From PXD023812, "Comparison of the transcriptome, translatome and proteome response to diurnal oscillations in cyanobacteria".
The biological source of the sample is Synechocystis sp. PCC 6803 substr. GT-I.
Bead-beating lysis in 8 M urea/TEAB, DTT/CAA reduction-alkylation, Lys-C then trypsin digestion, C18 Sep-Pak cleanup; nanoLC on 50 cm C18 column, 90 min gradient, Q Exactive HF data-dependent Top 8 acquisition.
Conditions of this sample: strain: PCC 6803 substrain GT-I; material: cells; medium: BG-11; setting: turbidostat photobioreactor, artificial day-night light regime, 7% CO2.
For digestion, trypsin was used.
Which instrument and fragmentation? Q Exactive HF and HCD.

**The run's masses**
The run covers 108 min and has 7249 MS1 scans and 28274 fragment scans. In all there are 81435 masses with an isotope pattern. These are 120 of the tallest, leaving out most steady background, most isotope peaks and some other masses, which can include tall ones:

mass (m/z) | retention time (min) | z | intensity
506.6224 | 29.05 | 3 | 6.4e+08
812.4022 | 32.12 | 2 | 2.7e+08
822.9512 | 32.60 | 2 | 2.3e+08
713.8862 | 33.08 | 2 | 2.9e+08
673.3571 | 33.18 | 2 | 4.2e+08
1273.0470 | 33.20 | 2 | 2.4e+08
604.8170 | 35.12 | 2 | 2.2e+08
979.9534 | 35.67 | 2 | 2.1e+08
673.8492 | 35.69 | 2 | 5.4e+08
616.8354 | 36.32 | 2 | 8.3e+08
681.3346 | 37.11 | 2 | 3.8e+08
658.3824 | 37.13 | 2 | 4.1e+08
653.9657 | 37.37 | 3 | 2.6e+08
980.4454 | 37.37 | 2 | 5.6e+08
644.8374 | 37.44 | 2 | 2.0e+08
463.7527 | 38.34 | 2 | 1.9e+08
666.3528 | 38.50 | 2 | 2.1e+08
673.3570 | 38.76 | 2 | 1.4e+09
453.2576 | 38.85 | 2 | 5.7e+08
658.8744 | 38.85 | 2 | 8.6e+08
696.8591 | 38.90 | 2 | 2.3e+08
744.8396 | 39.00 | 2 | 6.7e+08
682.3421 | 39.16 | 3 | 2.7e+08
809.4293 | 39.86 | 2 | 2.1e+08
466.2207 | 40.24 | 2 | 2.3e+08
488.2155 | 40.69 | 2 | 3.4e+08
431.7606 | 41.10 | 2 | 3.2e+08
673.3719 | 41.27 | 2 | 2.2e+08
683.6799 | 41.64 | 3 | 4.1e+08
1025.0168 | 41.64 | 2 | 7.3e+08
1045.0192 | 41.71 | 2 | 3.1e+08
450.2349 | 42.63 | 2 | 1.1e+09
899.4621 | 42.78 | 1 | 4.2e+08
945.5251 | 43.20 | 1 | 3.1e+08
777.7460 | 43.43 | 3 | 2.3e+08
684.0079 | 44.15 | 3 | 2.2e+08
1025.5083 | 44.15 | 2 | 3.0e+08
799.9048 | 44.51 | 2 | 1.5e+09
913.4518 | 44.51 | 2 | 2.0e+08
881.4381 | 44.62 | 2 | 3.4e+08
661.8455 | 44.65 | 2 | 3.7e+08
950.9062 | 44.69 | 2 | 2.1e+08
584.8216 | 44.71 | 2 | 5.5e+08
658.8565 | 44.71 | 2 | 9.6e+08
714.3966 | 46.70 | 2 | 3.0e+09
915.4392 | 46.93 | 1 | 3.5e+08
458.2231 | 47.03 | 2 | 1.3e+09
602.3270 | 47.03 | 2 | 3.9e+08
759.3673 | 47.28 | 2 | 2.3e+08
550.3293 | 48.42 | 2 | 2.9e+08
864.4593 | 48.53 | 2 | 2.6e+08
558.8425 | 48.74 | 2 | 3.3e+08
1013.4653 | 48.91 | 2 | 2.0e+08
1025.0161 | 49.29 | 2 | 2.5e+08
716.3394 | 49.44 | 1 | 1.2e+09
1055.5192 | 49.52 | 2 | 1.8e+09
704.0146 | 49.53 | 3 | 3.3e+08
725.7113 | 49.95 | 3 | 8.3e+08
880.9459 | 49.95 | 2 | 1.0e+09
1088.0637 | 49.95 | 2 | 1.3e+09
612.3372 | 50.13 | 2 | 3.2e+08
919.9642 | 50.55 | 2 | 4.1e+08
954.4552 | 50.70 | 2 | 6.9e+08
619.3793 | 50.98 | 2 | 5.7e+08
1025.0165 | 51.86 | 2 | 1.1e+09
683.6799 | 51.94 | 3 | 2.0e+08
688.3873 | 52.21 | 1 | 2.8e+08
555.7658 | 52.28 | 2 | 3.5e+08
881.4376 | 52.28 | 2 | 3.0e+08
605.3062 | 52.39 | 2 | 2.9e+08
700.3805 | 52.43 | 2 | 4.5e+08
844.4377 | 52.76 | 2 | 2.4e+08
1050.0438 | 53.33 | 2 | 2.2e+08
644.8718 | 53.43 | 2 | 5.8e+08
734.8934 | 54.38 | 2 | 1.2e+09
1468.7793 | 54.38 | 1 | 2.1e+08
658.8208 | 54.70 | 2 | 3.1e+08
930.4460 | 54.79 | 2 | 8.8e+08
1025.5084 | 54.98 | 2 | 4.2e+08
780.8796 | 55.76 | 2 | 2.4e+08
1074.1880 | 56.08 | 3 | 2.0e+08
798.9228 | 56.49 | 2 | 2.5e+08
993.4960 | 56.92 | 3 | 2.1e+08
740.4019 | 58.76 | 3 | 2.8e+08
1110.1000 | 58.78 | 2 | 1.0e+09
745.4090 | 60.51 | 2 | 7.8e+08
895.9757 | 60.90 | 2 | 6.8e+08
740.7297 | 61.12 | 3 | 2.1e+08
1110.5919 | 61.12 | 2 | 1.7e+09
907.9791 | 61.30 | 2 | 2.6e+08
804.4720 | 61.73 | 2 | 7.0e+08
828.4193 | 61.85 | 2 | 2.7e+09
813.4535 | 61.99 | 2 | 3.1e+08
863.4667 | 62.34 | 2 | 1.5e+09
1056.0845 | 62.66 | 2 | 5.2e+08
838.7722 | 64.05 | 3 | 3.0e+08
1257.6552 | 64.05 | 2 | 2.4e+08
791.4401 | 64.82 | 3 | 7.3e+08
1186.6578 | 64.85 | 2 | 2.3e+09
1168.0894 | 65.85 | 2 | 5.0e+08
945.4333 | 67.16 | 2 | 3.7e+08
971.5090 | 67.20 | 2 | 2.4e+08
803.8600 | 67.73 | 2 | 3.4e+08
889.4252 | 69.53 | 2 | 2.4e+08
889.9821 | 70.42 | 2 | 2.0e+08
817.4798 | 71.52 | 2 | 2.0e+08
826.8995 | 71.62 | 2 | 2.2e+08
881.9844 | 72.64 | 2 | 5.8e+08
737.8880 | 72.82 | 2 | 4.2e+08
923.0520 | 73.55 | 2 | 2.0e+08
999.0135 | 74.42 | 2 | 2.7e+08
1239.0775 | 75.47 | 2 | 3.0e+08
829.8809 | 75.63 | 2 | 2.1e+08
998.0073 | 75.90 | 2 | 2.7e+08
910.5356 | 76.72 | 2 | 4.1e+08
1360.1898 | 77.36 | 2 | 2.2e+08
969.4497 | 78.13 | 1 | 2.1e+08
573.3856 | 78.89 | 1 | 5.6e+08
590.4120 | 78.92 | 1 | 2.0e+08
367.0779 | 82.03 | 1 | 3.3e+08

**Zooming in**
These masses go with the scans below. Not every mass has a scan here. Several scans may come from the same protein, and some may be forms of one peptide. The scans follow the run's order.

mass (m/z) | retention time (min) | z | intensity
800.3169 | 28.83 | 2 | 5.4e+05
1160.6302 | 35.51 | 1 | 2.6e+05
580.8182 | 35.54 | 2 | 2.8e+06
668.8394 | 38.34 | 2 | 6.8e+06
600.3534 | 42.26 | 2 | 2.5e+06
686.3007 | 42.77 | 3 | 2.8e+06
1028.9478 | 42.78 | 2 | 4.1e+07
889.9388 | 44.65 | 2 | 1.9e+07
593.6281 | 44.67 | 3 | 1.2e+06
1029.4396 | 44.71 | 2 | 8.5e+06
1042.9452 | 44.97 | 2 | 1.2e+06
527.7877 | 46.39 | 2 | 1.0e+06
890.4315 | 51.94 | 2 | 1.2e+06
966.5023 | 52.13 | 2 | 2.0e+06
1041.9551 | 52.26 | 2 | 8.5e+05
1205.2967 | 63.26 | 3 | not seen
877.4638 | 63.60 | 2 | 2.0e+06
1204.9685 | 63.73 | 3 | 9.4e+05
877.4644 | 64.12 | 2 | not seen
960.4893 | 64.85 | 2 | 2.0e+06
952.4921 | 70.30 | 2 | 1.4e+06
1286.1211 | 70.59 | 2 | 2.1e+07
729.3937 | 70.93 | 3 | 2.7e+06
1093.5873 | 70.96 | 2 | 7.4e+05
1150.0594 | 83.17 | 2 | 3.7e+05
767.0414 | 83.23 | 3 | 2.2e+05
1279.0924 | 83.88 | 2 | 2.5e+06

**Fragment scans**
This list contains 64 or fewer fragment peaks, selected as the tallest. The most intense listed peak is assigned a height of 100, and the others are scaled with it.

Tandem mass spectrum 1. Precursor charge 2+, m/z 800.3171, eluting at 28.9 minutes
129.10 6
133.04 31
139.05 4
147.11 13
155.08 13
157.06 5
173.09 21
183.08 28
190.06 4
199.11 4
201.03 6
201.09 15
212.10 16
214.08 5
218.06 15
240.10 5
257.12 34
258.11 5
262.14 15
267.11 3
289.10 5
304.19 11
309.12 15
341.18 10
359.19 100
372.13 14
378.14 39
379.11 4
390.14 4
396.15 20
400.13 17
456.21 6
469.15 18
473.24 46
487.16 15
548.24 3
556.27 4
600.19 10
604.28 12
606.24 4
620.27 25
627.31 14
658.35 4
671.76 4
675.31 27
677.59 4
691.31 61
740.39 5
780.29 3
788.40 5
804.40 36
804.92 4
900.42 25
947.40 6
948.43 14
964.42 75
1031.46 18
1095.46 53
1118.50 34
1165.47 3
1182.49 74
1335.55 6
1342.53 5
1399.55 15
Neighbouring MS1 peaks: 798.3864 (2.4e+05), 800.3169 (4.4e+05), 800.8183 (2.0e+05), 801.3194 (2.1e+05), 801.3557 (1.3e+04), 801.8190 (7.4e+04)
ID: EAGC[Carbamidomethyl]SMC[Carbamidomethyl]LAM[Oxidation]NPDK - 0.99
Protein: 3-isopropylmalate dehydratase large subunit (leuC, P54384)
Assigned peaks: 147.11 (y1), 262.14 (y2), 359.19 (y3), 473.24 (y4), 620.27 (y5), 691.31 (y6), 804.40 (y7), 964.42 (y8), 1095.46 (y9), 548.24 (y9 2+), 1182.49 (y10), 1342.53 (y11), 671.76 (y11 2+), 1399.55 (y12), 201.09 (b2), 258.11 (b3), 129.10 (y1-H2O), 341.18 (y3-H2O), 456.21 (y4-NH3), 556.27 (y5-CH4SO), 627.31 (y6-CH4SO), 740.39 (y7-CH4SO), 900.42 (y8-CH4SO), 947.40 (y8-NH3), 1031.46 (y9-CH4SO), 1118.50 (y10-CH4SO), 1165.47 (y10-NH3), 1335.55 (y12-CH4SO), 183.08 (b2-H2O), 240.10 (b3-H2O), 400.13 (b4-H2O), 487.16 (b5-H2O), 173.09 (a2), 190.06 (internal GC[Carbamidomethyl]-CO), 212.10 (internal NP), 218.06 (internal GC[Carbamidomethyl]), 289.10 (internal AGC[Carbamidomethyl]), 379.11 (internal C[Carbamidomethyl]SM), 133.04 (imm. C(cam))

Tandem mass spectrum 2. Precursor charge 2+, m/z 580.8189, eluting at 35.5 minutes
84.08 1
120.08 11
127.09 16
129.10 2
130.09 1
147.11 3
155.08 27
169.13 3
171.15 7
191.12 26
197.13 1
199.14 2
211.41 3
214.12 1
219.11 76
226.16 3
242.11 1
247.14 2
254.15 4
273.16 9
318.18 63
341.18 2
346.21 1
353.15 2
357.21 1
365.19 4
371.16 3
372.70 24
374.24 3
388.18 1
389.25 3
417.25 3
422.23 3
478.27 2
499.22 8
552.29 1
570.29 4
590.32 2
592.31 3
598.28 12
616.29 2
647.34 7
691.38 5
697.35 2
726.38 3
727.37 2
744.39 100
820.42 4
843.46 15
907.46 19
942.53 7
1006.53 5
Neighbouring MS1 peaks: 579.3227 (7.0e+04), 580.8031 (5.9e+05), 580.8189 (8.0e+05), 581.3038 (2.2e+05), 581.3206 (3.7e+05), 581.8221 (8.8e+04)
ID: AFVVPGSEQVK - 0.99
Protein: 3-isopropylmalate dehydratase large subunit (leuC, P54384)
Assigned peaks: 147.11 (y1), 374.24 (y3), 590.32 (y5), 647.34 (y6), 744.39 (y7), 372.70 (y7 2+), 843.46 (y8), 422.23 (y8 2+), 942.53 (y9), 219.11 (b2), 318.18 (b3), 417.25 (b4), 129.10 (y1-H2O), 130.09 (y1-NH3), 357.21 (y3-NH3), 726.38 (y7-H2O), 727.37 (y7-NH3), 191.12 (a2), 389.25 (a4), 169.13 (internal VP-CO), 171.15 (internal VV-CO), 197.13 (internal VP), 199.14 (internal VV), 242.11 (internal PGS), 247.14 (internal FV), 346.21 (internal FVV), 371.16 (internal PGSE), 499.22 (internal PGSEQ), 598.28 (internal PGSEQV), 84.08 (imm. K-NH3), 120.08 (imm. F)
Further peaks fit a co-eluting peptide: GPVSEVNLSMK (2+, m/z 580.80): 155.08 (b2), 254.15 (b3), 341.18 (b4), 365.19 (y3), 478.27 (y4), 592.31 (y5), 691.38 (y6), 820.42 (y7), 907.46 (y8), 1006.53 (y9)

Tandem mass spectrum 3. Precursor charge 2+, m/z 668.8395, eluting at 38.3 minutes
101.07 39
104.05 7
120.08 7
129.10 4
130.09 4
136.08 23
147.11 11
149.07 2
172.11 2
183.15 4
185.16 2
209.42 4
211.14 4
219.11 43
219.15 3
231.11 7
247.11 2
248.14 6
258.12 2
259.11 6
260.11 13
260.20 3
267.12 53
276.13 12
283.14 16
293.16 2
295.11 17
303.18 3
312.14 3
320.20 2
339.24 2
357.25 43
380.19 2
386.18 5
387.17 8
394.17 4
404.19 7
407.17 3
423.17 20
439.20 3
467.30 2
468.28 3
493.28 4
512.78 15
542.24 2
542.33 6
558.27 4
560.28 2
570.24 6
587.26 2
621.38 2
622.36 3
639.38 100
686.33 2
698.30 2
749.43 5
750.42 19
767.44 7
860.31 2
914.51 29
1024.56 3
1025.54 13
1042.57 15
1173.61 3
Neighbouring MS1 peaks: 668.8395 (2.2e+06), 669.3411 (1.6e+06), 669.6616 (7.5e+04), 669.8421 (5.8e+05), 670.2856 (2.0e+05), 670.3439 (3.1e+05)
ID: YMQFQPGQPLK - 0.99
Protein: 3-isopropylmalate dehydratase large subunit (leuC, P54384)
Assigned peaks: 147.11 (y1), 260.20 (y2), 357.25 (y3), 542.33 (y5), 639.38 (y6), 320.20 (y6 2+), 767.44 (y7), 914.51 (y8), 1042.57 (y9), 1173.61 (y10), 295.11 (b2), 423.17 (b3), 570.24 (b4), 698.30 (b5), 129.10 (y1-H2O), 130.09 (y1-NH3), 339.24 (y3-H2O), 467.30 (y4-H2O), 468.28 (y4-NH3), 622.36 (y6-NH3), 750.42 (y7-NH3), 1025.54 (y9-NH3), 267.12 (a2), 542.24 (a4), 183.15 (internal PL-CO), 211.14 (internal PL), 248.14 (internal QF-CO), 260.11 (internal MQ), 276.13 (internal QF), 283.14 (internal QPG), 380.19 (internal PGQP), 404.19 (internal QFQ), 407.17 (internal MQF), 493.28 (internal PGQPL), 101.07 (imm. Q), 104.05 (imm. M), 120.08 (imm. F), 136.08 (imm. Y)

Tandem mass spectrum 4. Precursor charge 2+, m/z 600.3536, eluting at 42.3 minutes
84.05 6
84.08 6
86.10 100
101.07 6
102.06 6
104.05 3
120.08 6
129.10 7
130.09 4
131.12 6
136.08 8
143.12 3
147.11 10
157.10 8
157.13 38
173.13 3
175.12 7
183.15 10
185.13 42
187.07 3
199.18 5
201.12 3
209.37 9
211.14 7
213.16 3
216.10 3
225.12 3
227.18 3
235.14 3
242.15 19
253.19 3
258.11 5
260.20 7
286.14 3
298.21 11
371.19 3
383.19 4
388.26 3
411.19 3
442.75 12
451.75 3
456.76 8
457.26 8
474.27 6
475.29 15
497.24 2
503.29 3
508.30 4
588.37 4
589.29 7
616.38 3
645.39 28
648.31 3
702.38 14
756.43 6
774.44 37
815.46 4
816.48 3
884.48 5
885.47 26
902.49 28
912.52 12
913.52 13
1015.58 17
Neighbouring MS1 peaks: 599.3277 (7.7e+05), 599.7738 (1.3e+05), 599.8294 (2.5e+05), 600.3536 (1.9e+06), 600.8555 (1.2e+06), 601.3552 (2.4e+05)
ID: ALIQEGLSQLK - 0.99
Protein: Sll6060 protein (sll6060, Q6YRU4)
Assigned peaks: 147.11 (y1), 260.20 (y2), 388.26 (y3), 475.29 (y4), 588.37 (y5), 645.39 (y6), 774.44 (y7), 902.49 (y8), 451.75 (y8 2+), 1015.58 (y9), 508.30 (y9 2+), 185.13 (b2), 298.21 (b3), 129.10 (y1-H2O), 130.09 (y1-NH3), 756.43 (y7-H2O), 884.48 (y8-H2O), 885.47 (y8-NH3), 442.75 (y8-H2O 2+), 157.13 (a2), 173.13 (internal LS-CO), 187.07 (internal EG), 199.18 (internal LI-CO), 201.12 (internal LS), 216.10 (internal SQ), 227.18 (internal LI), 242.15 (internal IQ), 258.11 (internal QE), 371.19 (internal IQE), 84.05 (imm. E-H2O), 84.08 (imm. K-NH3), 86.10 (imm. L/I), 101.07 (imm. Q), 102.06 (imm. E)

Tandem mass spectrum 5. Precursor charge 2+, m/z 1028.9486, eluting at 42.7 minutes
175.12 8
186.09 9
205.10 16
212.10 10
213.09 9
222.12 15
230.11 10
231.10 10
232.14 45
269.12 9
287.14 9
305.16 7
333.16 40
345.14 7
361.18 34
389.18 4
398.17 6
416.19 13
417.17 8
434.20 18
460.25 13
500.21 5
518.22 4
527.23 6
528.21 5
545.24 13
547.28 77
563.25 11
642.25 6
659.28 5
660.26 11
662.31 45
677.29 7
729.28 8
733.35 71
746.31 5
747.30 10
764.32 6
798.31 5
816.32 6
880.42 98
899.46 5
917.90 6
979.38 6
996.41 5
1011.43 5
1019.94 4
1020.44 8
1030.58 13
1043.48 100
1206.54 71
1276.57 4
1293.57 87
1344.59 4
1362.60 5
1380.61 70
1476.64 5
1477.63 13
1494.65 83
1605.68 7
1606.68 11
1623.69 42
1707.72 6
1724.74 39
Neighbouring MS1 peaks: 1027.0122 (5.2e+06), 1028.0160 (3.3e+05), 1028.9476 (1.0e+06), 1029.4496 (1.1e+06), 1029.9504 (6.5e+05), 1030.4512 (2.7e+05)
ID: FGQTENSSYYFADSVEGR - 0.99
Protein: Glutamine synthetase (glnA, P77961)
Assigned peaks: 175.12 (y1), 232.14 (y2), 361.18 (y3), 460.25 (y4), 547.28 (y5), 662.31 (y6), 733.35 (y7), 880.42 (y8), 1043.48 (y9), 1206.54 (y10), 1293.57 (y11), 1380.61 (y12), 1494.65 (y13), 1623.69 (y14), 1724.74 (y15), 205.10 (b2), 333.16 (b3), 434.20 (b4), 563.25 (b5), 677.29 (b6), 764.32 (b7), 1362.60 (y12-H2O), 1476.64 (y13-H2O), 1477.63 (y13-NH3), 1605.68 (y14-H2O), 1606.68 (y14-NH3), 1707.72 (y15-NH3), 917.90 (y16-H2O 2+), 416.19 (b4-H2O), 417.17 (b4-NH3), 545.24 (b5-H2O), 659.28 (b6-H2O), 660.26 (b6-NH3), 746.31 (b7-H2O), 747.30 (b7-NH3), 996.41 (b9-H2O), 305.16 (a3), 1019.94 (precursor-H2O 2+), 1020.44 (precursor-NH3 2+), 186.09 (internal GQ), 212.10 (internal QT-H2O), 213.09 (internal TE-H2O), 230.11 (internal QT), 231.10 (internal TE), 269.12 (internal GQT-H2O), 287.14 (internal GQT), 345.14 (internal TEN)

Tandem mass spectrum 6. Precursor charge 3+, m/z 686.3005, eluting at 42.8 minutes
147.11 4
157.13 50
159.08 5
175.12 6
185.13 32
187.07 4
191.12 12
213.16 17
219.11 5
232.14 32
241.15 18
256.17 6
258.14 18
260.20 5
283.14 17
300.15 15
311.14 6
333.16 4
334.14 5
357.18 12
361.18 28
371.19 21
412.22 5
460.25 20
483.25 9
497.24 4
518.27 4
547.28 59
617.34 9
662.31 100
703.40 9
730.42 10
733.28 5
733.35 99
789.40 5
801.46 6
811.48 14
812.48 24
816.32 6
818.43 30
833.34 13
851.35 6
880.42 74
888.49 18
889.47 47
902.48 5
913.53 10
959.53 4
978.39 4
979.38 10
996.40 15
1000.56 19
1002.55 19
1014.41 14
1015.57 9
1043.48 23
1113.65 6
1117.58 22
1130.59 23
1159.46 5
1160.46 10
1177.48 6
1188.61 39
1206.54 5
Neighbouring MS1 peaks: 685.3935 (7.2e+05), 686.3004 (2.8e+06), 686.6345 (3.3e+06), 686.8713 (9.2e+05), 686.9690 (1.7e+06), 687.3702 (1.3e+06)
Same neutral mass as scan 5, at another charge and at about the same time. Shared peaks include that scan's y3, y4, y5, y6, y7, y8, y9 and y10.
ID: FGQTENSSYYFADSVEGR - 0.99
Protein: Glutamine synthetase (glnA, P77961)
Assigned peaks: 175.12 (y1), 232.14 (y2), 361.18 (y3), 460.25 (y4), 547.28 (y5), 662.31 (y6), 733.35 (y7), 880.42 (y8), 1043.48 (y9), 1206.54 (y10), 333.16 (b3), 851.35 (b8), 1014.41 (b9), 1177.48 (b10), 833.34 (b8-H2O), 996.40 (b9-H2O), 1159.46 (b10-H2O), 1160.46 (b10-NH3), 159.08 (internal AD-CO), 187.07 (internal AD), 191.12 (internal FA-CO), 219.11 (internal FA), 283.14 (internal YF-CO), 311.14 (internal YF), 334.14 (internal FAD)

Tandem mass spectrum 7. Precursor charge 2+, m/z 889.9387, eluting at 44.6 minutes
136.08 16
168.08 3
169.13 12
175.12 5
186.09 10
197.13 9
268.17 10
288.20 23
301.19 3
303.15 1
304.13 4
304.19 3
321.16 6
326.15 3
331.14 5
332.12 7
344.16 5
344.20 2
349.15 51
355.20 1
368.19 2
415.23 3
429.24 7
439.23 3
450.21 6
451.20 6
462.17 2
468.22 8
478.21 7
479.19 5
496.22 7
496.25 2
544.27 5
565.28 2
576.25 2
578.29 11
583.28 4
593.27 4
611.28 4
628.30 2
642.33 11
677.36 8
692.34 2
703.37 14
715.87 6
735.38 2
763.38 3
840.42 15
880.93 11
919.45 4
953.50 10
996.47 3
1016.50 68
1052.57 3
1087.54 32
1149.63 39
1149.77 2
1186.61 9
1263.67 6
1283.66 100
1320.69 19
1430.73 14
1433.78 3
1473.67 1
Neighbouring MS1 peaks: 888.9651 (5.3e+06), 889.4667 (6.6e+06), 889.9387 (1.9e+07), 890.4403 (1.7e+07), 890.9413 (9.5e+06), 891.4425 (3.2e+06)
ID: QGYFPVAPTDTAQDIR - 0.99
Protein: Glutamine synthetase (glnA, P77961)
Assigned peaks: 175.12 (y1), 288.20 (y2), 703.37 (y6), 919.45 (y8), 1016.50 (y9), 1087.54 (y10), 544.27 (y10 2+), 1186.61 (y11), 1283.66 (y12), 642.33 (y12 2+), 1430.73 (y13), 715.87 (y13 2+), 186.09 (b2), 349.15 (b3), 496.22 (b4), 593.27 (b5), 692.34 (b6), 763.38 (b7), 168.08 (b2-H2O), 331.14 (b3-H2O), 332.12 (b3-NH3), 478.21 (b4-H2O), 479.19 (b4-NH3), 576.25 (b5-NH3), 1473.67 (b14-H2O), 321.16 (a3), 468.22 (a4), 565.28 (a5), 735.38 (a7), 880.93 (precursor-H2O 2+), 169.13 (internal PV-CO), 197.13 (internal PV), 268.17 (internal PVA), 344.20 (internal FPV), 415.23 (internal FPVA), 136.08 (imm. Y)
Further peaks fit a co-eluting peptide: AGASGIGNPVLYVGSTTGR (2+, m/z 888.97): 344.16 (b5), 578.29 (y6), 628.30 (b8), 677.36 (y7), 840.42 (y8), 953.50 (y9), 1052.57 (y10), 1149.63 (y11), 1263.67 (y12), 1320.69 (y13), 1433.78 (y14)

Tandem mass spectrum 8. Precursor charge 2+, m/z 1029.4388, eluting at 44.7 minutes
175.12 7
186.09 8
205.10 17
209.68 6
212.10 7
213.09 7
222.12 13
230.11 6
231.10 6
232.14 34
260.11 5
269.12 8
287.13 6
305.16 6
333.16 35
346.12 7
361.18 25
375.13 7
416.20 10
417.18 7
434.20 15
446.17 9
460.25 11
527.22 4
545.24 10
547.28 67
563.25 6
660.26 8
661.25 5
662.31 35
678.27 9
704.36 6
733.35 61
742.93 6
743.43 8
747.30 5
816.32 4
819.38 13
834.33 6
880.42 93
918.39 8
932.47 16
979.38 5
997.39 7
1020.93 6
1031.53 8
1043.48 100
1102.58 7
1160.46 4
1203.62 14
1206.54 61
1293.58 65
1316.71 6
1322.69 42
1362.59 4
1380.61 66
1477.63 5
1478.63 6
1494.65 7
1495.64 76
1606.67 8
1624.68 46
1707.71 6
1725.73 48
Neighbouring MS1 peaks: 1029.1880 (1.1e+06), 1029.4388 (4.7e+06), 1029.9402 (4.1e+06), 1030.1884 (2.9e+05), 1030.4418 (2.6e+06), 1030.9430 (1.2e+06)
Relative to scan 5, this peptide measures about 0.98 Da heavier. Shared peaks include scan 5's y5, y6, y7, y8, y9, y10, y11 and y12. Moved by the same mass: scan 5's b6 to 678.27, y13 to 1495.64, y14 to 1624.68, y15 to 1725.73.
ID: FGQTEN[Deamidated]SSYYFADSVEGR - 0.99
Protein: Glutamine synthetase (glnA, P77961)
Assigned peaks: 175.12 (y1), 232.14 (y2), 361.18 (y3), 460.25 (y4), 547.28 (y5), 662.31 (y6), 733.35 (y7), 880.42 (y8), 1043.48 (y9), 1206.54 (y10), 1293.58 (y11), 1380.61 (y12), 1495.64 (y13), 1624.68 (y14), 1725.73 (y15), 205.10 (b2), 333.16 (b3), 434.20 (b4), 563.25 (b5), 678.27 (b6), 1362.59 (y12-H2O), 1477.63 (y13-H2O), 1606.67 (y14-H2O), 1707.71 (y15-H2O), 918.39 (y16-H2O 2+), 416.20 (b4-H2O), 417.18 (b4-NH3), 545.24 (b5-H2O), 660.26 (b6-H2O), 661.25 (b6-NH3), 747.30 (b7-H2O), 834.33 (b8-H2O), 997.39 (b9-H2O), 1160.46 (b10-H2O), 305.16 (a3), 1020.93 (precursor-NH3 2+), 186.09 (internal GQ), 212.10 (internal QT-H2O), 213.09 (internal TE-H2O), 230.11 (internal QT), 231.10 (internal TE), 269.12 (internal GQT-H2O), 287.13 (internal GQT), 346.12 (internal TEN[Deamidated]), 1478.63 (y13-H2O isotope)

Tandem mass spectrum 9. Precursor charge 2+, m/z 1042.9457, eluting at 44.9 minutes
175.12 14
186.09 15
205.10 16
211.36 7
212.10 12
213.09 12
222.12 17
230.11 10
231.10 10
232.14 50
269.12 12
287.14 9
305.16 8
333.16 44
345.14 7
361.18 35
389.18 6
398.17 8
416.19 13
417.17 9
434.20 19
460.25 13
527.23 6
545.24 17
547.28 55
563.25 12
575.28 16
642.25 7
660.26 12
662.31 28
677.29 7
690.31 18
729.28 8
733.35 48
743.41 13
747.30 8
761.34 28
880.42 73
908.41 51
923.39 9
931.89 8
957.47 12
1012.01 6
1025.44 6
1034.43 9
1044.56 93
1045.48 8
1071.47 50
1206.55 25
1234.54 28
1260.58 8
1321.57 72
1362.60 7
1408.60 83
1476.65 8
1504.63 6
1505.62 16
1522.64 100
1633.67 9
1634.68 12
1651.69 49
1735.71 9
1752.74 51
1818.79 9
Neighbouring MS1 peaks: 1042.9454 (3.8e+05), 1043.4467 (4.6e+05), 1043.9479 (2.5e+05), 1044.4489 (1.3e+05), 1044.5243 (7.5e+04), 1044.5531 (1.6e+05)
Relative to scan 5, this peptide measures about 27.99 Da heavier. The peaks in common include scan 5's b3, b4, b5, b6, y1, y2, y3 and y4. Moved by the same mass: that scan's y5 to 575.28, y6 to 690.31, y7 to 761.34, y8 to 908.41, y9 to 1071.47.
ID: FGQTENSSYYFADS[Formyl]VEGR - 0.70
Protein: Glutamine synthetase (glnA, P77961), if the peptide is right
Assigned peaks: 175.12 (y1), 232.14 (y2), 361.18 (y3), 460.25 (y4), 575.28 (y5), 690.31 (y6), 761.34 (y7), 908.41 (y8), 1071.47 (y9), 1234.54 (y10), 1321.57 (y11), 1408.60 (y12), 1522.64 (y13), 1651.69 (y14), 1752.74 (y15), 205.10 (b2), 333.16 (b3), 434.20 (b4), 563.25 (b5), 677.29 (b6), 1504.63 (y13-H2O), 1505.62 (y13-NH3), 1633.67 (y14-H2O), 1735.71 (y15-NH3), 931.89 (y16-H2O 2+), 416.19 (b4-H2O), 417.17 (b4-NH3), 545.24 (b5-H2O), 660.26 (b6-NH3), 747.30 (b7-NH3), 305.16 (a3), 1034.43 (precursor-NH3 2+), 186.09 (internal GQ), 212.10 (internal QT-H2O), 213.09 (internal TE-H2O), 230.11 (internal QT), 231.10 (internal TE), 269.12 (internal GQT-H2O), 287.14 (internal GQT), 345.14 (internal TEN), 1634.68 (y14-H2O isotope)

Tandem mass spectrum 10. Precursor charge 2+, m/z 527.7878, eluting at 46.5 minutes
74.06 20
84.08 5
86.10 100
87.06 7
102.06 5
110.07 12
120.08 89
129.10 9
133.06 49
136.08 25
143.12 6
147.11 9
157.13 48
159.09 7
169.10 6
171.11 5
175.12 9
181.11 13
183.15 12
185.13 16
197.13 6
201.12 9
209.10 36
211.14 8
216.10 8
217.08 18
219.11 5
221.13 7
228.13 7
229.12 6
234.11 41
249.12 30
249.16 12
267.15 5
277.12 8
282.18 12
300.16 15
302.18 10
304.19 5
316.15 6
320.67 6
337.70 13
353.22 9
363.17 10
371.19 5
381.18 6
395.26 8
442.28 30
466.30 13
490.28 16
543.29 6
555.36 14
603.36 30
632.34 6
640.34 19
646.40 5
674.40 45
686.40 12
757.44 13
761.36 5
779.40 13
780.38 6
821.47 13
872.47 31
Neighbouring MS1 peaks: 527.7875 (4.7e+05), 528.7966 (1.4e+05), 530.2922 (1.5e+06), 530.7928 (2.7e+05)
ID: HAPALLAFTN - 0.99
Protein: Glutamine synthetase (glnA, P77961)
Assigned peaks: 133.06 (y1), 234.11 (y2), 381.18 (y3), 209.10 (b2), 490.28 (b5), 603.36 (b6), 302.18 (b6 2+), 674.40 (b7), 337.70 (b7 2+), 821.47 (b8), 216.10 (y2-H2O), 217.08 (y2-NH3), 363.17 (y3-H2O), 181.11 (a2), 646.40 (a7), 157.13 (internal AL-CO), 169.10 (internal AP), 185.13 (internal AL), 219.11 (internal AF), 221.13 (internal FT-CO), 249.12 (internal FT), 282.18 (internal PAL), 353.22 (internal APAL), 395.26 (internal PALL), 466.30 (internal PALLA), 74.06 (imm. T), 86.10 (imm. L/I), 87.06 (imm. N), 110.07 (imm. H), 120.08 (imm. F)

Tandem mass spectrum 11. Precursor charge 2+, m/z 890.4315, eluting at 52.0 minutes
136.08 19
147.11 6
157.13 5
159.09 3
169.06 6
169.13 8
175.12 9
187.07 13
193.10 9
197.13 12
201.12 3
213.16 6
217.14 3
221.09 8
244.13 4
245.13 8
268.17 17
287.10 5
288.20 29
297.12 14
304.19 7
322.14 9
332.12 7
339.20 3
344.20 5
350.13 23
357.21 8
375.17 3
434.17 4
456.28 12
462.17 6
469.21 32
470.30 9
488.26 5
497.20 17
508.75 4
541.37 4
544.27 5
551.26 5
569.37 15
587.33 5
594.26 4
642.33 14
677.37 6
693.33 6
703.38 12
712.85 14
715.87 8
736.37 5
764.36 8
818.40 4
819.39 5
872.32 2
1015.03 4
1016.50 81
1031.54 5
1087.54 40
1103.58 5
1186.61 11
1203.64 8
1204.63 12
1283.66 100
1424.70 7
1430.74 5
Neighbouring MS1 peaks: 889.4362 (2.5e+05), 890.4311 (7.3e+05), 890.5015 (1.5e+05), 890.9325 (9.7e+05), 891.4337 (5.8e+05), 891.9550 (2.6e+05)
Compared with scan 7, this peptide measures about 0.99 Da heavier. Recurring here: that scan's y9, y10, y10 2+, y11, y12, y12 2+, y13 and y13 2+. Shifted by that mass: scan 7's b2 to 187.07, b3 to 350.13, b4 to 497.20, b5 to 594.26, b6 to 693.33.
ID: Q[Deamidated]GYFPVAPTDTAQDIR - 0.99
Protein: Glutamine synthetase (glnA, P77961)
Assigned peaks: 175.12 (y1), 288.20 (y2), 703.38 (y6), 818.40 (y7), 1016.50 (y9), 508.75 (y9 2+), 1087.54 (y10), 544.27 (y10 2+), 1186.61 (y11), 1283.66 (y12), 642.33 (y12 2+), 1430.74 (y13), 715.87 (y13 2+), 187.07 (b2), 350.13 (b3), 497.20 (b4), 594.26 (b5), 693.33 (b6), 764.36 (b7), 169.06 (b2-H2O), 332.12 (b3-H2O), 322.14 (a3), 469.21 (a4), 736.37 (a7), 169.13 (internal PV-CO), 193.10 (internal GY-CO), 197.13 (internal PV), 221.09 (internal GY), 268.17 (internal PVA), 344.20 (internal FPV), 136.08 (imm. Y)

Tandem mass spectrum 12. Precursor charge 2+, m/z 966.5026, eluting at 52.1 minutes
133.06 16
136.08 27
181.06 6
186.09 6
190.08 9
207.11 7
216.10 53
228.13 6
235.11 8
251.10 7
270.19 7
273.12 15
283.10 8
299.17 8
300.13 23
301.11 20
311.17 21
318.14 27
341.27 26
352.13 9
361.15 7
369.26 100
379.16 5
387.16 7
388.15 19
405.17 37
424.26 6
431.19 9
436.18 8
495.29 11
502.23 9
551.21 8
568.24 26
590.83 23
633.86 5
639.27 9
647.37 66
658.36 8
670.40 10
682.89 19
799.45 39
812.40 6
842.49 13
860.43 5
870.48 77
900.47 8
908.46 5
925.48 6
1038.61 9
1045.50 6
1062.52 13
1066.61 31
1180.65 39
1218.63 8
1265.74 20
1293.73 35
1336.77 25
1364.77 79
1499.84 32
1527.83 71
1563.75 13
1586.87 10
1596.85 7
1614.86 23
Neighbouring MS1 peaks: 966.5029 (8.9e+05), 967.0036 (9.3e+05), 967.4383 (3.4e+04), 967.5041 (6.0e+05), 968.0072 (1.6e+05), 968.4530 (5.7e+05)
ID: RLVPGFEAPVNLAYSQGN - 0.99
Protein: Glutamine synthetase (glnA, P77961)
Assigned peaks: 133.06 (y1), 190.08 (y2), 318.14 (y3), 405.17 (y4), 568.24 (y5), 639.27 (y6), 1062.52 (y10), 1563.75 (y15), 270.19 (b2), 369.26 (b3), 670.40 (b6), 799.45 (b7), 870.48 (b8), 1066.61 (b10), 1180.65 (b11), 590.83 (b11 2+), 1293.73 (b12), 647.37 (b12 2+), 1364.77 (b13), 682.89 (b13 2+), 1527.83 (b14), 1614.86 (b15), 900.47 (b17 2+), 300.13 (y3-H2O), 301.11 (y3-NH3), 387.16 (y4-H2O), 388.15 (y4-NH3), 551.21 (y5-NH3), 1045.50 (y10-NH3), 1596.85 (b15-H2O), 341.27 (a3), 842.49 (a8), 1038.61 (a10), 1265.74 (a12), 1336.77 (a13), 1499.84 (a14), 1586.87 (a15), 186.09 (internal QG), 207.11 (internal AY-CO), 216.10 (internal SQ), 228.13 (internal NL), 235.11 (internal AY), 251.10 (internal YS), 273.12 (internal SQG), 299.17 (internal NLA), 311.17 (internal PVN), 361.15 (internal YSQ-H2O), 379.16 (internal YSQ), 424.26 (internal PVNL), 431.19 (internal PGFE), 436.18 (internal YSQG), 495.29 (internal PVNLA), 502.23 (internal PGFEA), 658.36 (internal PVNLAY), 136.08 (imm. Y)

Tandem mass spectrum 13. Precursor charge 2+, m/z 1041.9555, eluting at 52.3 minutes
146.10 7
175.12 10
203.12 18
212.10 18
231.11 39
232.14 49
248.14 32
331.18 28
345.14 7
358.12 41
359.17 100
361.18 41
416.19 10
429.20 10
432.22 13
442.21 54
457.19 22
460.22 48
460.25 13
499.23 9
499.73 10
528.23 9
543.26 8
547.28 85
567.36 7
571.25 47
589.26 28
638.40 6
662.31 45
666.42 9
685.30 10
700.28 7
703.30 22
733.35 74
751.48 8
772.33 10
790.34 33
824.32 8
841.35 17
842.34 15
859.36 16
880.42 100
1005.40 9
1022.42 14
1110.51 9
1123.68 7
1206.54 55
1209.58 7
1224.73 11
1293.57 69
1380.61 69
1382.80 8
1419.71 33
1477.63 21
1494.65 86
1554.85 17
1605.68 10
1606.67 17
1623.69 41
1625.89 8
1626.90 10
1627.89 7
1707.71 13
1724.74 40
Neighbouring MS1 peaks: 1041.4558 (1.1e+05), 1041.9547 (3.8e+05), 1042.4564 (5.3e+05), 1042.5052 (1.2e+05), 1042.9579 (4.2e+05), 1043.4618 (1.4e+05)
Relative to scan 5, this peptide measures about 26.01 Da heavier. Shared peaks include that scan's y6, y7, y8, y10, y11, y12, y13 and y15. Shifted by that mass: scan 5's b2 to 231.11, b3 to 359.17, b4 to 460.22, b5 to 589.26, b6 to 703.30.
ID: [Delta:H(2)C(2)]-FGQTENSSYYFADSVEGR - 0.80
Protein: Glutamine synthetase (glnA, P77961), if the peptide is right
Assigned peaks: 175.12 (y1), 232.14 (y2), 361.18 (y3), 460.25 (y4), 547.28 (y5), 662.31 (y6), 733.35 (y7), 880.42 (y8), 1206.54 (y10), 1293.57 (y11), 1380.61 (y12), 1494.65 (y13), 1724.74 (y15), 231.11 (b2), 359.17 (b3), 460.22 (b4), 589.26 (b5), 703.30 (b6), 790.34 (b7), 1477.63 (y13-NH3), 1605.68 (y14-H2O), 1606.67 (y14-NH3), 1707.71 (y15-NH3), 442.21 (b4-H2O), 571.25 (b5-H2O), 685.30 (b6-H2O), 772.33 (b7-H2O), 859.36 (b8-H2O), 1022.42 (b9-H2O), 146.10 (a1), 203.12 (a2), 331.18 (a3), 432.22 (a4), 345.14 (internal TEN)

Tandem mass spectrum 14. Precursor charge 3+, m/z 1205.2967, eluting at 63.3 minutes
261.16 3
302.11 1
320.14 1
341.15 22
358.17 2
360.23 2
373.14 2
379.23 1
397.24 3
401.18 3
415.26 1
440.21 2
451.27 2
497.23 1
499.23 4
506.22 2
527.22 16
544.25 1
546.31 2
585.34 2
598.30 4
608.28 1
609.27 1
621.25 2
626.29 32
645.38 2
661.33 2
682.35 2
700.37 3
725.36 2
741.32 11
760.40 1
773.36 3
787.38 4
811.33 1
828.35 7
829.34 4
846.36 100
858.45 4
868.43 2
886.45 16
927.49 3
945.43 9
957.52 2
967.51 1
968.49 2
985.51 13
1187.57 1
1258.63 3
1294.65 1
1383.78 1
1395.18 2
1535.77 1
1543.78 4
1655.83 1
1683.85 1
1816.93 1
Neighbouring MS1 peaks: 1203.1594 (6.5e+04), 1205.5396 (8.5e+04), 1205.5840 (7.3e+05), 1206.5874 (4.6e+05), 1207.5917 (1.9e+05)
ID: LSLTLPTVTTAPDSPSLVFSHQQLEQSLGN[Deamidated]YLR - 0.40; alternatively LSLTLPTVTTAPDSPSLVFSHQQLEQ[Deamidated]SLGNYLR - 0.05; alternatively LSLTLPTVTTAPDSPSLVFSHQ[Deamidated]QLEQSLGNYLR - 0.05; alternatively LSLTLPTVTTAPDSPSLVFSHQQ[Deamidated]LEQSLGNYLR - 0.05
Protein: Probable septum site-determining protein MinC (minC, Q55901), if the peptide is right
Assigned peaks, taking the likeliest candidate: 451.27 (y3), 1258.63 (y22 2+), 1395.18 (y25 2+), 1543.78 (y28 2+), 415.26 (b4), 1655.83 (y14-H2O), 397.24 (b4-H2O)

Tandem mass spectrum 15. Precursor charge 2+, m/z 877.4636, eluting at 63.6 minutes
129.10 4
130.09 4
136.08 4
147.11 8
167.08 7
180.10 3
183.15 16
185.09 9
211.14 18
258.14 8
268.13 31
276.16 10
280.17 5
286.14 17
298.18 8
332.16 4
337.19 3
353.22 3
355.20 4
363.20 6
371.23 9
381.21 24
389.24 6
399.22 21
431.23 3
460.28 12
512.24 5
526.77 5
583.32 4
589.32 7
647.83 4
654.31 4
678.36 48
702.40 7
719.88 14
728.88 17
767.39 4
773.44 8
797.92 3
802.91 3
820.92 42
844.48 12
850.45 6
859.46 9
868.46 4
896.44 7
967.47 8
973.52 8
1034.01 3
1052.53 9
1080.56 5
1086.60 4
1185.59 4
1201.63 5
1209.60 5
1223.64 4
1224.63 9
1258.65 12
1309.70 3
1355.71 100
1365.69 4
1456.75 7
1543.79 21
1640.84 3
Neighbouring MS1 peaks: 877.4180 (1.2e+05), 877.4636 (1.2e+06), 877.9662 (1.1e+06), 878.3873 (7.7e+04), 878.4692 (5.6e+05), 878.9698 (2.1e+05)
ID: IPSTPGS[Formyl]LEAALEALEK - 0.90
Protein: Glutamine synthetase (glnA, P77961)
Assigned peaks: 147.11 (y1), 276.16 (y2), 389.24 (y3), 460.28 (y4), 589.32 (y5), 702.40 (y6), 773.44 (y7), 844.48 (y8), 973.52 (y9), 1086.60 (y10), 1201.63 (y11), 1258.65 (y12), 1355.71 (y13), 678.36 (y13 2+), 1456.75 (y14), 728.88 (y14 2+), 1543.79 (y15), 1640.84 (y16), 820.92 (y16 2+), 211.14 (b2), 298.18 (b3), 399.22 (b4), 1052.53 (b11), 1365.69 (b14), 129.10 (y1-H2O), 130.09 (y1-NH3), 258.14 (y2-H2O), 371.23 (y3-H2O), 719.88 (y14-H2O 2+), 280.17 (b3-H2O), 381.21 (b4-H2O), 183.15 (a2), 868.46 (precursor-H2O 2+), 167.08 (internal PS-H2O), 185.09 (internal PS), 268.13 (internal PST-H2O), 286.14 (internal PST), 512.24 (internal PGS[Formyl]LE)

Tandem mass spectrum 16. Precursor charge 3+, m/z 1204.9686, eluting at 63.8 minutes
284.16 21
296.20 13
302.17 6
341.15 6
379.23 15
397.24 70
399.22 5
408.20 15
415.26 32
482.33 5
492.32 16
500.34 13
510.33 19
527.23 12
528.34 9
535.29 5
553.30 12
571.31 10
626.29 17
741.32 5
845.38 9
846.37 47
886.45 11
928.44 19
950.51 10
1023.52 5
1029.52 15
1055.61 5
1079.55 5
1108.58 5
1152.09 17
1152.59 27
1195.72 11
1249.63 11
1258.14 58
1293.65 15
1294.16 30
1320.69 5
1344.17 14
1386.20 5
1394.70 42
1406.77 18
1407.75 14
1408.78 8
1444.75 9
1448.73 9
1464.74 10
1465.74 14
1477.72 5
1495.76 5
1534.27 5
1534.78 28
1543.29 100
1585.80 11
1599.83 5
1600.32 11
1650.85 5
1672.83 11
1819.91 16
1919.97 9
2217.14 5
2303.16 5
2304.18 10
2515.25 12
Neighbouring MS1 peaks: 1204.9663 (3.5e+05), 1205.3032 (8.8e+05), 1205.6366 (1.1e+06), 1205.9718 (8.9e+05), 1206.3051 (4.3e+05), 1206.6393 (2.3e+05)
ID: LSLTLPTVTTAPDSPSLVFSHQQLEQSLGNYLR - 0.90
Protein: Probable septum site-determining protein MinC (minC, Q55901)
Assigned peaks: 950.51 (y8), 1079.55 (y9), 1320.69 (y11), 1448.73 (y12), 1585.80 (y13), 1672.83 (y14), 1819.91 (y15), 1108.58 (y19 2+), 2303.16 (y20), 1152.09 (y20 2+), 2515.25 (y22), 1258.14 (y22 2+), 1293.65 (y23 2+), 1344.17 (y24 2+), 1394.70 (y25 2+), 1543.29 (y28 2+), 1599.83 (y29 2+), 415.26 (b4), 528.34 (b5), 1249.63 (y22-NH3 2+), 1386.20 (y25-NH3 2+), 1534.27 (y28-H2O 2+), 1534.78 (y28-NH3 2+), 296.20 (b3-H2O), 397.24 (b4-H2O), 510.33 (b5-H2O), 500.34 (a5), 284.16 (internal SLT-H2O), 302.17 (internal SLT), 399.22 (internal PTVT), 571.31 (internal PTVTTA), 1152.59 (y20 2+ isotope), 1294.16 (y23 2+ isotope), 1600.32 (y29 2+ isotope), 2304.18 (y20 isotope)

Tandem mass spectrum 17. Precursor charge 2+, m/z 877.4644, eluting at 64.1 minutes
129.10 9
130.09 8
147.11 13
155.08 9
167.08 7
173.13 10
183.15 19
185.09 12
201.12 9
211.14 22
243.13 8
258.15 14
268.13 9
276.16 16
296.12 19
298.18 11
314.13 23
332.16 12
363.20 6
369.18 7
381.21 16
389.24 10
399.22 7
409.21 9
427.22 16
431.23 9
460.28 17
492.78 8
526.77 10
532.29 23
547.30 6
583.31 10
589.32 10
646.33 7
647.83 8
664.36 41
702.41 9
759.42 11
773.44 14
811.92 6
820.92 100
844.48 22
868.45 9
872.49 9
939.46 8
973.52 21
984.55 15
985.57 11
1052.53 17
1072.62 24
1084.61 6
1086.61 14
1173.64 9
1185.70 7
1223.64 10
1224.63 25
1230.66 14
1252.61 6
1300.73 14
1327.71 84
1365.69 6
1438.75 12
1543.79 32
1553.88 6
The same precursor as scan 15. A modification may sit on another residue here, which would move the fragments between the two sites. Shared peaks include scan 15's y5, y6, y7, y8, y9, y10, y15 and y16 2+.
ID: IPST[Formyl]PGSLEAALEALEK - 0.80; alternatively IPS[Formyl]TPGSLEAALEALEK - 0.05
Protein: Glutamine synthetase (glnA, P77961)
Assigned peaks, taking the likeliest candidate: 147.11 (y1), 276.16 (y2), 389.24 (y3), 460.28 (y4), 589.32 (y5), 702.41 (y6), 773.44 (y7), 844.48 (y8), 973.52 (y9), 1086.61 (y10), 1173.64 (y11), 1230.66 (y12), 1327.71 (y13), 664.36 (y13 2+), 1543.79 (y15), 820.92 (y16 2+), 211.14 (b2), 298.18 (b3), 427.22 (b4), 1052.53 (b11), 1365.69 (b14), 129.10 (y1-H2O), 130.09 (y1-NH3), 258.15 (y2-H2O), 1438.75 (y14-H2O), 811.92 (y16-H2O 2+), 409.21 (b4-H2O), 183.15 (a2), 399.22 (a4), 155.08 (internal PG), 167.08 (internal PS-H2O), 173.13 (internal SL-CO), 185.09 (internal PS), 201.12 (internal SL), 243.13 (internal LE), 296.12 (internal PST[Formyl]-H2O), 314.13 (internal PST[Formyl])

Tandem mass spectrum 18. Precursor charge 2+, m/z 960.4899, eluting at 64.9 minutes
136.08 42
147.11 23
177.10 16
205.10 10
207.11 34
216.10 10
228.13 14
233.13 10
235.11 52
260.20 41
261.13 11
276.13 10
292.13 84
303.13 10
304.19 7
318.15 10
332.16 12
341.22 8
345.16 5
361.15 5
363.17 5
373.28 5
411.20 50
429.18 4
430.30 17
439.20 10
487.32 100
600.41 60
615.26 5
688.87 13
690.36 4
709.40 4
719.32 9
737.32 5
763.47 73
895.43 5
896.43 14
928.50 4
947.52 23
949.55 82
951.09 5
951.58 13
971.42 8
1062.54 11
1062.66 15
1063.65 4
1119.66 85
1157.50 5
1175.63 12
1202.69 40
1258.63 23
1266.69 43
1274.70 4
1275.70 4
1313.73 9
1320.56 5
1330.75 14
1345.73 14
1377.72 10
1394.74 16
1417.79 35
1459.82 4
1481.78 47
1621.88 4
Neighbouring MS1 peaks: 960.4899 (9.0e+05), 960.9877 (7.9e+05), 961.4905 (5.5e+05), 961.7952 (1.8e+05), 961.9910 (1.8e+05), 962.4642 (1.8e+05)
ID: YAGFSQM[Oxidation]GLWYIGGILK - 0.99
Protein: Glutamine synthetase (glnA, P77961)
Assigned peaks: 147.11 (y1), 260.20 (y2), 373.28 (y3), 430.30 (y4), 487.32 (y5), 600.41 (y6), 763.47 (y7), 949.55 (y8), 1119.66 (y10), 1266.69 (y11), 1394.74 (y12), 1481.78 (y13), 235.11 (b2), 292.13 (b3), 439.20 (b4), 971.42 (b9), 1157.50 (b10), 1320.56 (b11), 1202.69 (y11-CH4SO), 1330.75 (y12-CH4SO), 1377.72 (y12-NH3), 1417.79 (y13-CH4SO), 1621.88 (y15-CH4SO), 737.32 (b7-CH4SO), 207.11 (a2), 411.20 (a4), 928.50 (precursor-CH4SO 2+), 177.10 (internal GF-CO), 205.10 (internal GF), 216.10 (internal SQ), 228.13 (internal IGG), 276.13 (internal AGF), 318.15 (internal M[Oxidation]GL), 341.22 (internal IGGI), 345.16 (internal FSQ-H2O), 363.17 (internal FSQ), 136.08 (imm. Y)

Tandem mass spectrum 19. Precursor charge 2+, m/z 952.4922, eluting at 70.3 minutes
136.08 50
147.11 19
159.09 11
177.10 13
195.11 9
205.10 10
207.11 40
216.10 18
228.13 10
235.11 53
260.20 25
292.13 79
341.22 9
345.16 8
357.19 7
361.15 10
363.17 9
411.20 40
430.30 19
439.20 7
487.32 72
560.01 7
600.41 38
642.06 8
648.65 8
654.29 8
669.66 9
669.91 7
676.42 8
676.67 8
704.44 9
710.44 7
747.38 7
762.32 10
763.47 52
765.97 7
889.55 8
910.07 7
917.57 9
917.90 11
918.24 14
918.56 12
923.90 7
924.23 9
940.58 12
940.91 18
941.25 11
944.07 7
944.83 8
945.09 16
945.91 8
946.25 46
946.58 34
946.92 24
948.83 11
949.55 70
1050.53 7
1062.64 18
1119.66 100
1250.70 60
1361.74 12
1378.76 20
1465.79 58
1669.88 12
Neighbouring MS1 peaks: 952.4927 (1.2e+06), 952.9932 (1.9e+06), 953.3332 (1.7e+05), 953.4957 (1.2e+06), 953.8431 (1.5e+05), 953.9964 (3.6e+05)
Compared with scan 18, the neutral mass is about 16.00 Da lighter. The peaks in common include scan 18's y1, y2, y4, y5, y6, y7, y8 and y10. Shifted by that mass: that scan's y11 to 1250.70, y12 to 1378.76, y13 to 1465.79.
ID: YAGFSQMGLWYIGGILK - 0.99
Protein: Glutamine synthetase (glnA, P77961)
Assigned peaks: 147.11 (y1), 260.20 (y2), 430.30 (y4), 487.32 (y5), 600.41 (y6), 763.47 (y7), 949.55 (y8), 1062.64 (y9), 1119.66 (y10), 1250.70 (y11), 1378.76 (y12), 1465.79 (y13), 1669.88 (y15), 235.11 (b2), 292.13 (b3), 439.20 (b4), 654.29 (b6), 1361.74 (y12-NH3), 207.11 (a2), 411.20 (a4), 177.10 (internal GF-CO), 205.10 (internal GF), 216.10 (internal SQ), 228.13 (internal IGG), 341.22 (internal IGGI), 345.16 (internal FSQ-H2O), 357.19 (internal GLW), 363.17 (internal FSQ), 136.08 (imm. Y), 159.09 (imm. W)

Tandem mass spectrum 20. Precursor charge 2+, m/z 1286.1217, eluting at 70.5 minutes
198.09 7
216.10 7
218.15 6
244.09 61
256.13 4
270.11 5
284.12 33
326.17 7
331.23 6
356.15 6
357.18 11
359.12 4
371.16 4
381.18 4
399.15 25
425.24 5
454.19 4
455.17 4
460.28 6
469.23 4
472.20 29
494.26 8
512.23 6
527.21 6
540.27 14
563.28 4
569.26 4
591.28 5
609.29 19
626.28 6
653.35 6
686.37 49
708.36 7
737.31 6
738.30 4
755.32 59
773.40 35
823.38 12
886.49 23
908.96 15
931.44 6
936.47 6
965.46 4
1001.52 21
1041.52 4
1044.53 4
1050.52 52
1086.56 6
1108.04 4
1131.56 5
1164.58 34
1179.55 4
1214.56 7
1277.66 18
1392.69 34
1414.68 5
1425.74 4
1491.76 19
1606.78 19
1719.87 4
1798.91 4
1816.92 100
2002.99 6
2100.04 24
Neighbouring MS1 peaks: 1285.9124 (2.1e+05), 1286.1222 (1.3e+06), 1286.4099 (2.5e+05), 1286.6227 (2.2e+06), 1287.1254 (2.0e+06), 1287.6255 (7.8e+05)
ID: N[Deamidated]QIDPGEPLDVDIYDLSPEELAK - 0.75; alternatively NQ[Deamidated]IDPGEPLDVDIYDLSPEELAK - 0.20
Protein: Glutamine synthetase (glnA, P77961)
Assigned peaks, taking the likeliest candidate: 218.15 (y2), 331.23 (y3), 460.28 (y4), 686.37 (y6), 773.40 (y7), 886.49 (y8), 1001.52 (y9), 1164.58 (y10), 1277.66 (y11), 1392.69 (y12), 1491.76 (y13), 1606.78 (y14), 1719.87 (y15), 1816.92 (y16), 908.96 (y16 2+), 2002.99 (y18), 2100.04 (y19), 1050.52 (y19 2+), 1108.04 (y20 2+), 244.09 (b2), 357.18 (b3), 472.20 (b4), 569.26 (b5), 626.28 (b6), 755.32 (b7), 965.46 (b9), 1179.55 (b11), 1798.91 (y16-H2O), 1041.52 (y19-H2O 2+), 454.19 (b4-H2O), 455.17 (b4-NH3), 737.31 (b7-H2O), 738.30 (b7-NH3), 216.10 (a2), 270.11 (internal DPG), 284.12 (internal PGE), 326.17 (internal IDP), 356.15 (internal PEE), 381.18 (internal PGEP), 399.15 (internal DPGE), 425.24 (internal PLDV), 469.23 (internal PEEL), 494.26 (internal PGEPL), 540.27 (internal PLDVD), 609.29 (internal PGEPLD), 653.35 (internal PLDVDI)

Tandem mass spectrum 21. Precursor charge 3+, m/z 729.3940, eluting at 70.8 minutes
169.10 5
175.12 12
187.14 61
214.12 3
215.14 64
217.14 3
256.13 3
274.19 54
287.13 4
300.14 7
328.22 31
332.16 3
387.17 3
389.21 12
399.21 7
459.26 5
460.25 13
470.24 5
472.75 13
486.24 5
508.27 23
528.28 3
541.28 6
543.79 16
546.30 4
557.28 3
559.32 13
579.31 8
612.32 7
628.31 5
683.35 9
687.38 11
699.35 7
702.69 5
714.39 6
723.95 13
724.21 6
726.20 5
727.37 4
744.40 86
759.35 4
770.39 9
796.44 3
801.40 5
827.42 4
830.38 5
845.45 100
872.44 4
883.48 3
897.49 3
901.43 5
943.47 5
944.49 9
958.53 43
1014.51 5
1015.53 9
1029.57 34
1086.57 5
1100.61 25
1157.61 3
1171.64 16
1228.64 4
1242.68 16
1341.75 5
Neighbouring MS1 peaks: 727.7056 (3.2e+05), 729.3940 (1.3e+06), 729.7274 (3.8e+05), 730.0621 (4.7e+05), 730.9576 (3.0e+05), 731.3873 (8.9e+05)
ID: TLLMSPAMVAAAAITGQVADVR - 0.99
Protein: 3-isopropylmalate dehydratase large subunit (leuC, P54384)
Assigned peaks: 175.12 (y1), 274.19 (y2), 389.21 (y3), 460.25 (y4), 559.32 (y5), 687.38 (y6), 744.40 (y7), 845.45 (y8), 958.53 (y9), 1029.57 (y10), 1100.61 (y11), 1171.64 (y12), 1242.68 (y13), 215.14 (b2), 328.22 (b3), 459.26 (b4), 546.30 (b5), 714.39 (b7), 944.49 (b9), 1015.53 (b10), 1086.57 (b11), 1157.61 (b12), 1228.64 (b13), 727.37 (y7-NH3), 528.28 (b5-H2O), 827.42 (b8-H2O), 187.14 (a2), 169.10 (internal PA), 214.12 (internal AAA), 256.13 (internal SPA), 287.13 (internal TGQ), 300.14 (internal PAM), 332.16 (internal LMS), 387.17 (internal MSPA), 399.21 (internal PAMV), 470.24 (internal PAMVA), 541.28 (internal PAMVAA)

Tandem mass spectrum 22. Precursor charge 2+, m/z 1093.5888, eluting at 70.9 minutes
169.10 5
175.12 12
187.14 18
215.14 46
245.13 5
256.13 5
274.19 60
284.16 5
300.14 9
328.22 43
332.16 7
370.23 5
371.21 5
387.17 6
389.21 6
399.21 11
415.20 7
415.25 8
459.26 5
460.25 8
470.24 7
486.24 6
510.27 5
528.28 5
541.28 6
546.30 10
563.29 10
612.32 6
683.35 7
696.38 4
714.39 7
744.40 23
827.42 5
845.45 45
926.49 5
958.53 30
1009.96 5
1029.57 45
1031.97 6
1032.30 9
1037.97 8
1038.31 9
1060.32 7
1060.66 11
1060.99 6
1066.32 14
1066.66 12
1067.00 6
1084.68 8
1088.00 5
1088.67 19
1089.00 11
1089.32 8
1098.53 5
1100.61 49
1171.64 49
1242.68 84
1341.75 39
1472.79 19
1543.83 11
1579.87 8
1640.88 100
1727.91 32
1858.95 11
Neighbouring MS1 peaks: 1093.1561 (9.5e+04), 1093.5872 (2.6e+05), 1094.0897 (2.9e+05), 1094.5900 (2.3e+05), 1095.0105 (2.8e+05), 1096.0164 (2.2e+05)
The same neutral mass as scan 21, at another charge and at about the same time. Recurring here: scan 21's y4, y7, y8, y9, y10, y11, y12 and y13.
ID: TLLMSPAMVAAAAITGQVADVR - 0.99
Protein: 3-isopropylmalate dehydratase large subunit (leuC, P54384)
Assigned peaks: 175.12 (y1), 274.19 (y2), 389.21 (y3), 460.25 (y4), 744.40 (y7), 845.45 (y8), 958.53 (y9), 1029.57 (y10), 1100.61 (y11), 1171.64 (y12), 1242.68 (y13), 1472.79 (y15), 1543.83 (y16), 1640.88 (y17), 1727.91 (y18), 1858.95 (y19), 215.14 (b2), 328.22 (b3), 459.26 (b4), 546.30 (b5), 714.39 (b7), 528.28 (b5-H2O), 696.38 (b7-H2O), 827.42 (b8-H2O), 926.49 (b9-H2O), 187.14 (a2), 169.10 (internal PA), 245.13 (internal LM), 256.13 (internal SPA), 300.14 (internal PAM), 332.16 (internal LMS), 387.17 (internal MSPA), 399.21 (internal PAMV), 470.24 (internal PAMVA), 541.28 (internal PAMVAA)

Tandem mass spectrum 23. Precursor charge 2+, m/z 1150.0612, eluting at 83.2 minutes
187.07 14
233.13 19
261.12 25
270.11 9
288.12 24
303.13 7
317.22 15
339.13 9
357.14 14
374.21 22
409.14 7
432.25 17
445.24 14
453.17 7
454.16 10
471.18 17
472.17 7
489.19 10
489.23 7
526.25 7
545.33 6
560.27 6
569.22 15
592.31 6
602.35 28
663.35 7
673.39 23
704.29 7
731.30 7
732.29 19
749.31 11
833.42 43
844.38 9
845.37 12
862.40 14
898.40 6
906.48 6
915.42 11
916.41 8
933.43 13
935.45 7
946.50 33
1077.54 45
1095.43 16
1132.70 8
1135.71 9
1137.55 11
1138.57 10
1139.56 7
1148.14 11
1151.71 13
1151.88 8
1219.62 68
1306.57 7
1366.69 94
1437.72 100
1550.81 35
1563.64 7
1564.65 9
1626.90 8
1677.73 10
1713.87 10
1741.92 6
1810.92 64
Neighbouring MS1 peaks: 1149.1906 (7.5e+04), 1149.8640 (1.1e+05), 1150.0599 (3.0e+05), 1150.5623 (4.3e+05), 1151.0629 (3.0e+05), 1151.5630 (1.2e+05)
ID: DATSNPYLAFAAMLC[Carbamidomethyl]AGIDGIK - 0.99
Protein: Glutamine synthetase (glnA, P77961)
Assigned peaks: 317.22 (y3), 432.25 (y4), 545.33 (y5), 602.35 (y6), 673.39 (y7), 833.42 (y8), 946.50 (y9), 1077.54 (y10), 1219.62 (y12), 1366.69 (y13), 1437.72 (y14), 1550.81 (y15), 1713.87 (y16), 1810.92 (y17), 187.07 (b2), 288.12 (b3), 489.19 (b5), 749.31 (b7), 862.40 (b8), 933.43 (b9), 270.11 (b3-H2O), 357.14 (b4-H2O), 471.18 (b5-H2O), 472.17 (b5-NH3), 569.22 (b6-NH3), 731.30 (b7-H2O), 732.29 (b7-NH3), 844.38 (b8-H2O), 845.37 (b8-NH3), 915.42 (b9-H2O), 916.41 (b9-NH3), 233.13 (internal PY-CO), 261.12 (internal PY), 303.13 (internal TSN), 374.21 (internal PYL), 445.24 (internal PYLA), 592.31 (internal PYLAF), 663.35 (internal PYLAFA)

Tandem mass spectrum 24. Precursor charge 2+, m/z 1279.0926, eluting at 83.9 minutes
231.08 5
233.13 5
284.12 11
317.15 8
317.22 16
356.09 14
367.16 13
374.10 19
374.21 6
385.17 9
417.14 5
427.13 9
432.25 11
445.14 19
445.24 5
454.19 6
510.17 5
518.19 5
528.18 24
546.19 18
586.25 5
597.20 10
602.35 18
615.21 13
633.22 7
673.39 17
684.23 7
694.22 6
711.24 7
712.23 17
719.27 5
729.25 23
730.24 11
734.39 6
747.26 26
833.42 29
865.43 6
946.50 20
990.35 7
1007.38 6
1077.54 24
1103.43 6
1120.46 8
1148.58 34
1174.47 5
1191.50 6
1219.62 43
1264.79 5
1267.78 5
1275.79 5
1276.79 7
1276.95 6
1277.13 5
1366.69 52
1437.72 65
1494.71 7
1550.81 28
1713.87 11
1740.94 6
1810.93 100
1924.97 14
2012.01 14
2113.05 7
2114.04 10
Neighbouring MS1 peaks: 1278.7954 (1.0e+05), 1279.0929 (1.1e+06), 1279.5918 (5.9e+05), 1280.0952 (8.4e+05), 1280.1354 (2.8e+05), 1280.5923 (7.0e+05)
ID: not identified

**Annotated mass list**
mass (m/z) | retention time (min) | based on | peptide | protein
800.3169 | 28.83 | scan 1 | EAGC[Carbamidomethyl]SMC[Carbamidomethyl]LAM[Oxidation]NPDK | leuC
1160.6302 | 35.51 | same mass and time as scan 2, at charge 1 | AFVVPGSEQVK | leuC
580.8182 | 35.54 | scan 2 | AFVVPGSEQVK | leuC
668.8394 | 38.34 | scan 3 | YMQFQPGQPLK | leuC
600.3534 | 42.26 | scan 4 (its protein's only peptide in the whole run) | ALIQEGLSQLK | Sll6060 protein (Q6YRU4) (rests on one peptide)
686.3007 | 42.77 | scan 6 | FGQTENSSYYFADSVEGR | glnA
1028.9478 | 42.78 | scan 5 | FGQTENSSYYFADSVEGR | glnA
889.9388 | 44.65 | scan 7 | QGYFPVAPTDTAQDIR | glnA
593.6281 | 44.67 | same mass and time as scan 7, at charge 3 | QGYFPVAPTDTAQDIR | glnA
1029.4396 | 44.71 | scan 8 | FGQTEN[Deamidated]SSYYFADSVEGR | glnA
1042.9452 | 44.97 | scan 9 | FGQTENSSYYFADS[Formyl]VEGR (uncertain) | glnA, if the peptide is right
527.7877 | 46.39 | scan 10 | HAPALLAFTN | glnA
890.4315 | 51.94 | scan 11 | Q[Deamidated]GYFPVAPTDTAQDIR | glnA
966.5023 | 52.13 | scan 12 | RLVPGFEAPVNLAYSQGN | glnA
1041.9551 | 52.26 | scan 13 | [Delta:H(2)C(2)]-FGQTENSSYYFADSVEGR (uncertain) | glnA, if the peptide is right
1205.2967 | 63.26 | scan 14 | LSLTLPTVTTAPDSPSLVFSHQQLEQSLGN[Deamidated]YLR (only a guess) | minC, if the peptide is right
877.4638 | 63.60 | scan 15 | IPSTPGS[Formyl]LEAALEALEK | glnA
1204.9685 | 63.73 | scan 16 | LSLTLPTVTTAPDSPSLVFSHQQLEQSLGNYLR | minC
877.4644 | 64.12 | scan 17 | IPST[Formyl]PGSLEAALEALEK (site uncertain) | glnA
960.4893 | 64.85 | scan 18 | YAGFSQM[Oxidation]GLWYIGGILK | glnA
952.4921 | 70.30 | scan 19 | YAGFSQMGLWYIGGILK | glnA
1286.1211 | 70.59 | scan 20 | N[Deamidated]QIDPGEPLDVDIYDLSPEELAK (site uncertain) | glnA
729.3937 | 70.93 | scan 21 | TLLMSPAMVAAAAITGQVADVR | leuC
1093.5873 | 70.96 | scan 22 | TLLMSPAMVAAAAITGQVADVR | leuC
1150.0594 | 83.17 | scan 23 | DATSNPYLAFAAMLC[Carbamidomethyl]AGIDGIK | glnA
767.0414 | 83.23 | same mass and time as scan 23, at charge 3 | DATSNPYLAFAAMLC[Carbamidomethyl]AGIDGIK | glnA
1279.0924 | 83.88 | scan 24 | not assigned | -

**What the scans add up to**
- Scans 1, 2, 3, 21 and 22: 4 peptides of 3-isopropylmalate dehydratase large subunit (leuC, P54384). These scans cover residues 325-335, 373-383, 404-417 and 443-464 of its 468 residues.
- Scans 5, 6, 7, 8, 10, 11, 12, 15, 17, 18, 19, 20 and 23: 8 peptides of Glutamine synthetase (glnA, P77961). These scans cover residues 143-160, 180-195, 290-316, 324-341 and 366-427 of its 473 residues. Scans 9 and 13 may belong here too.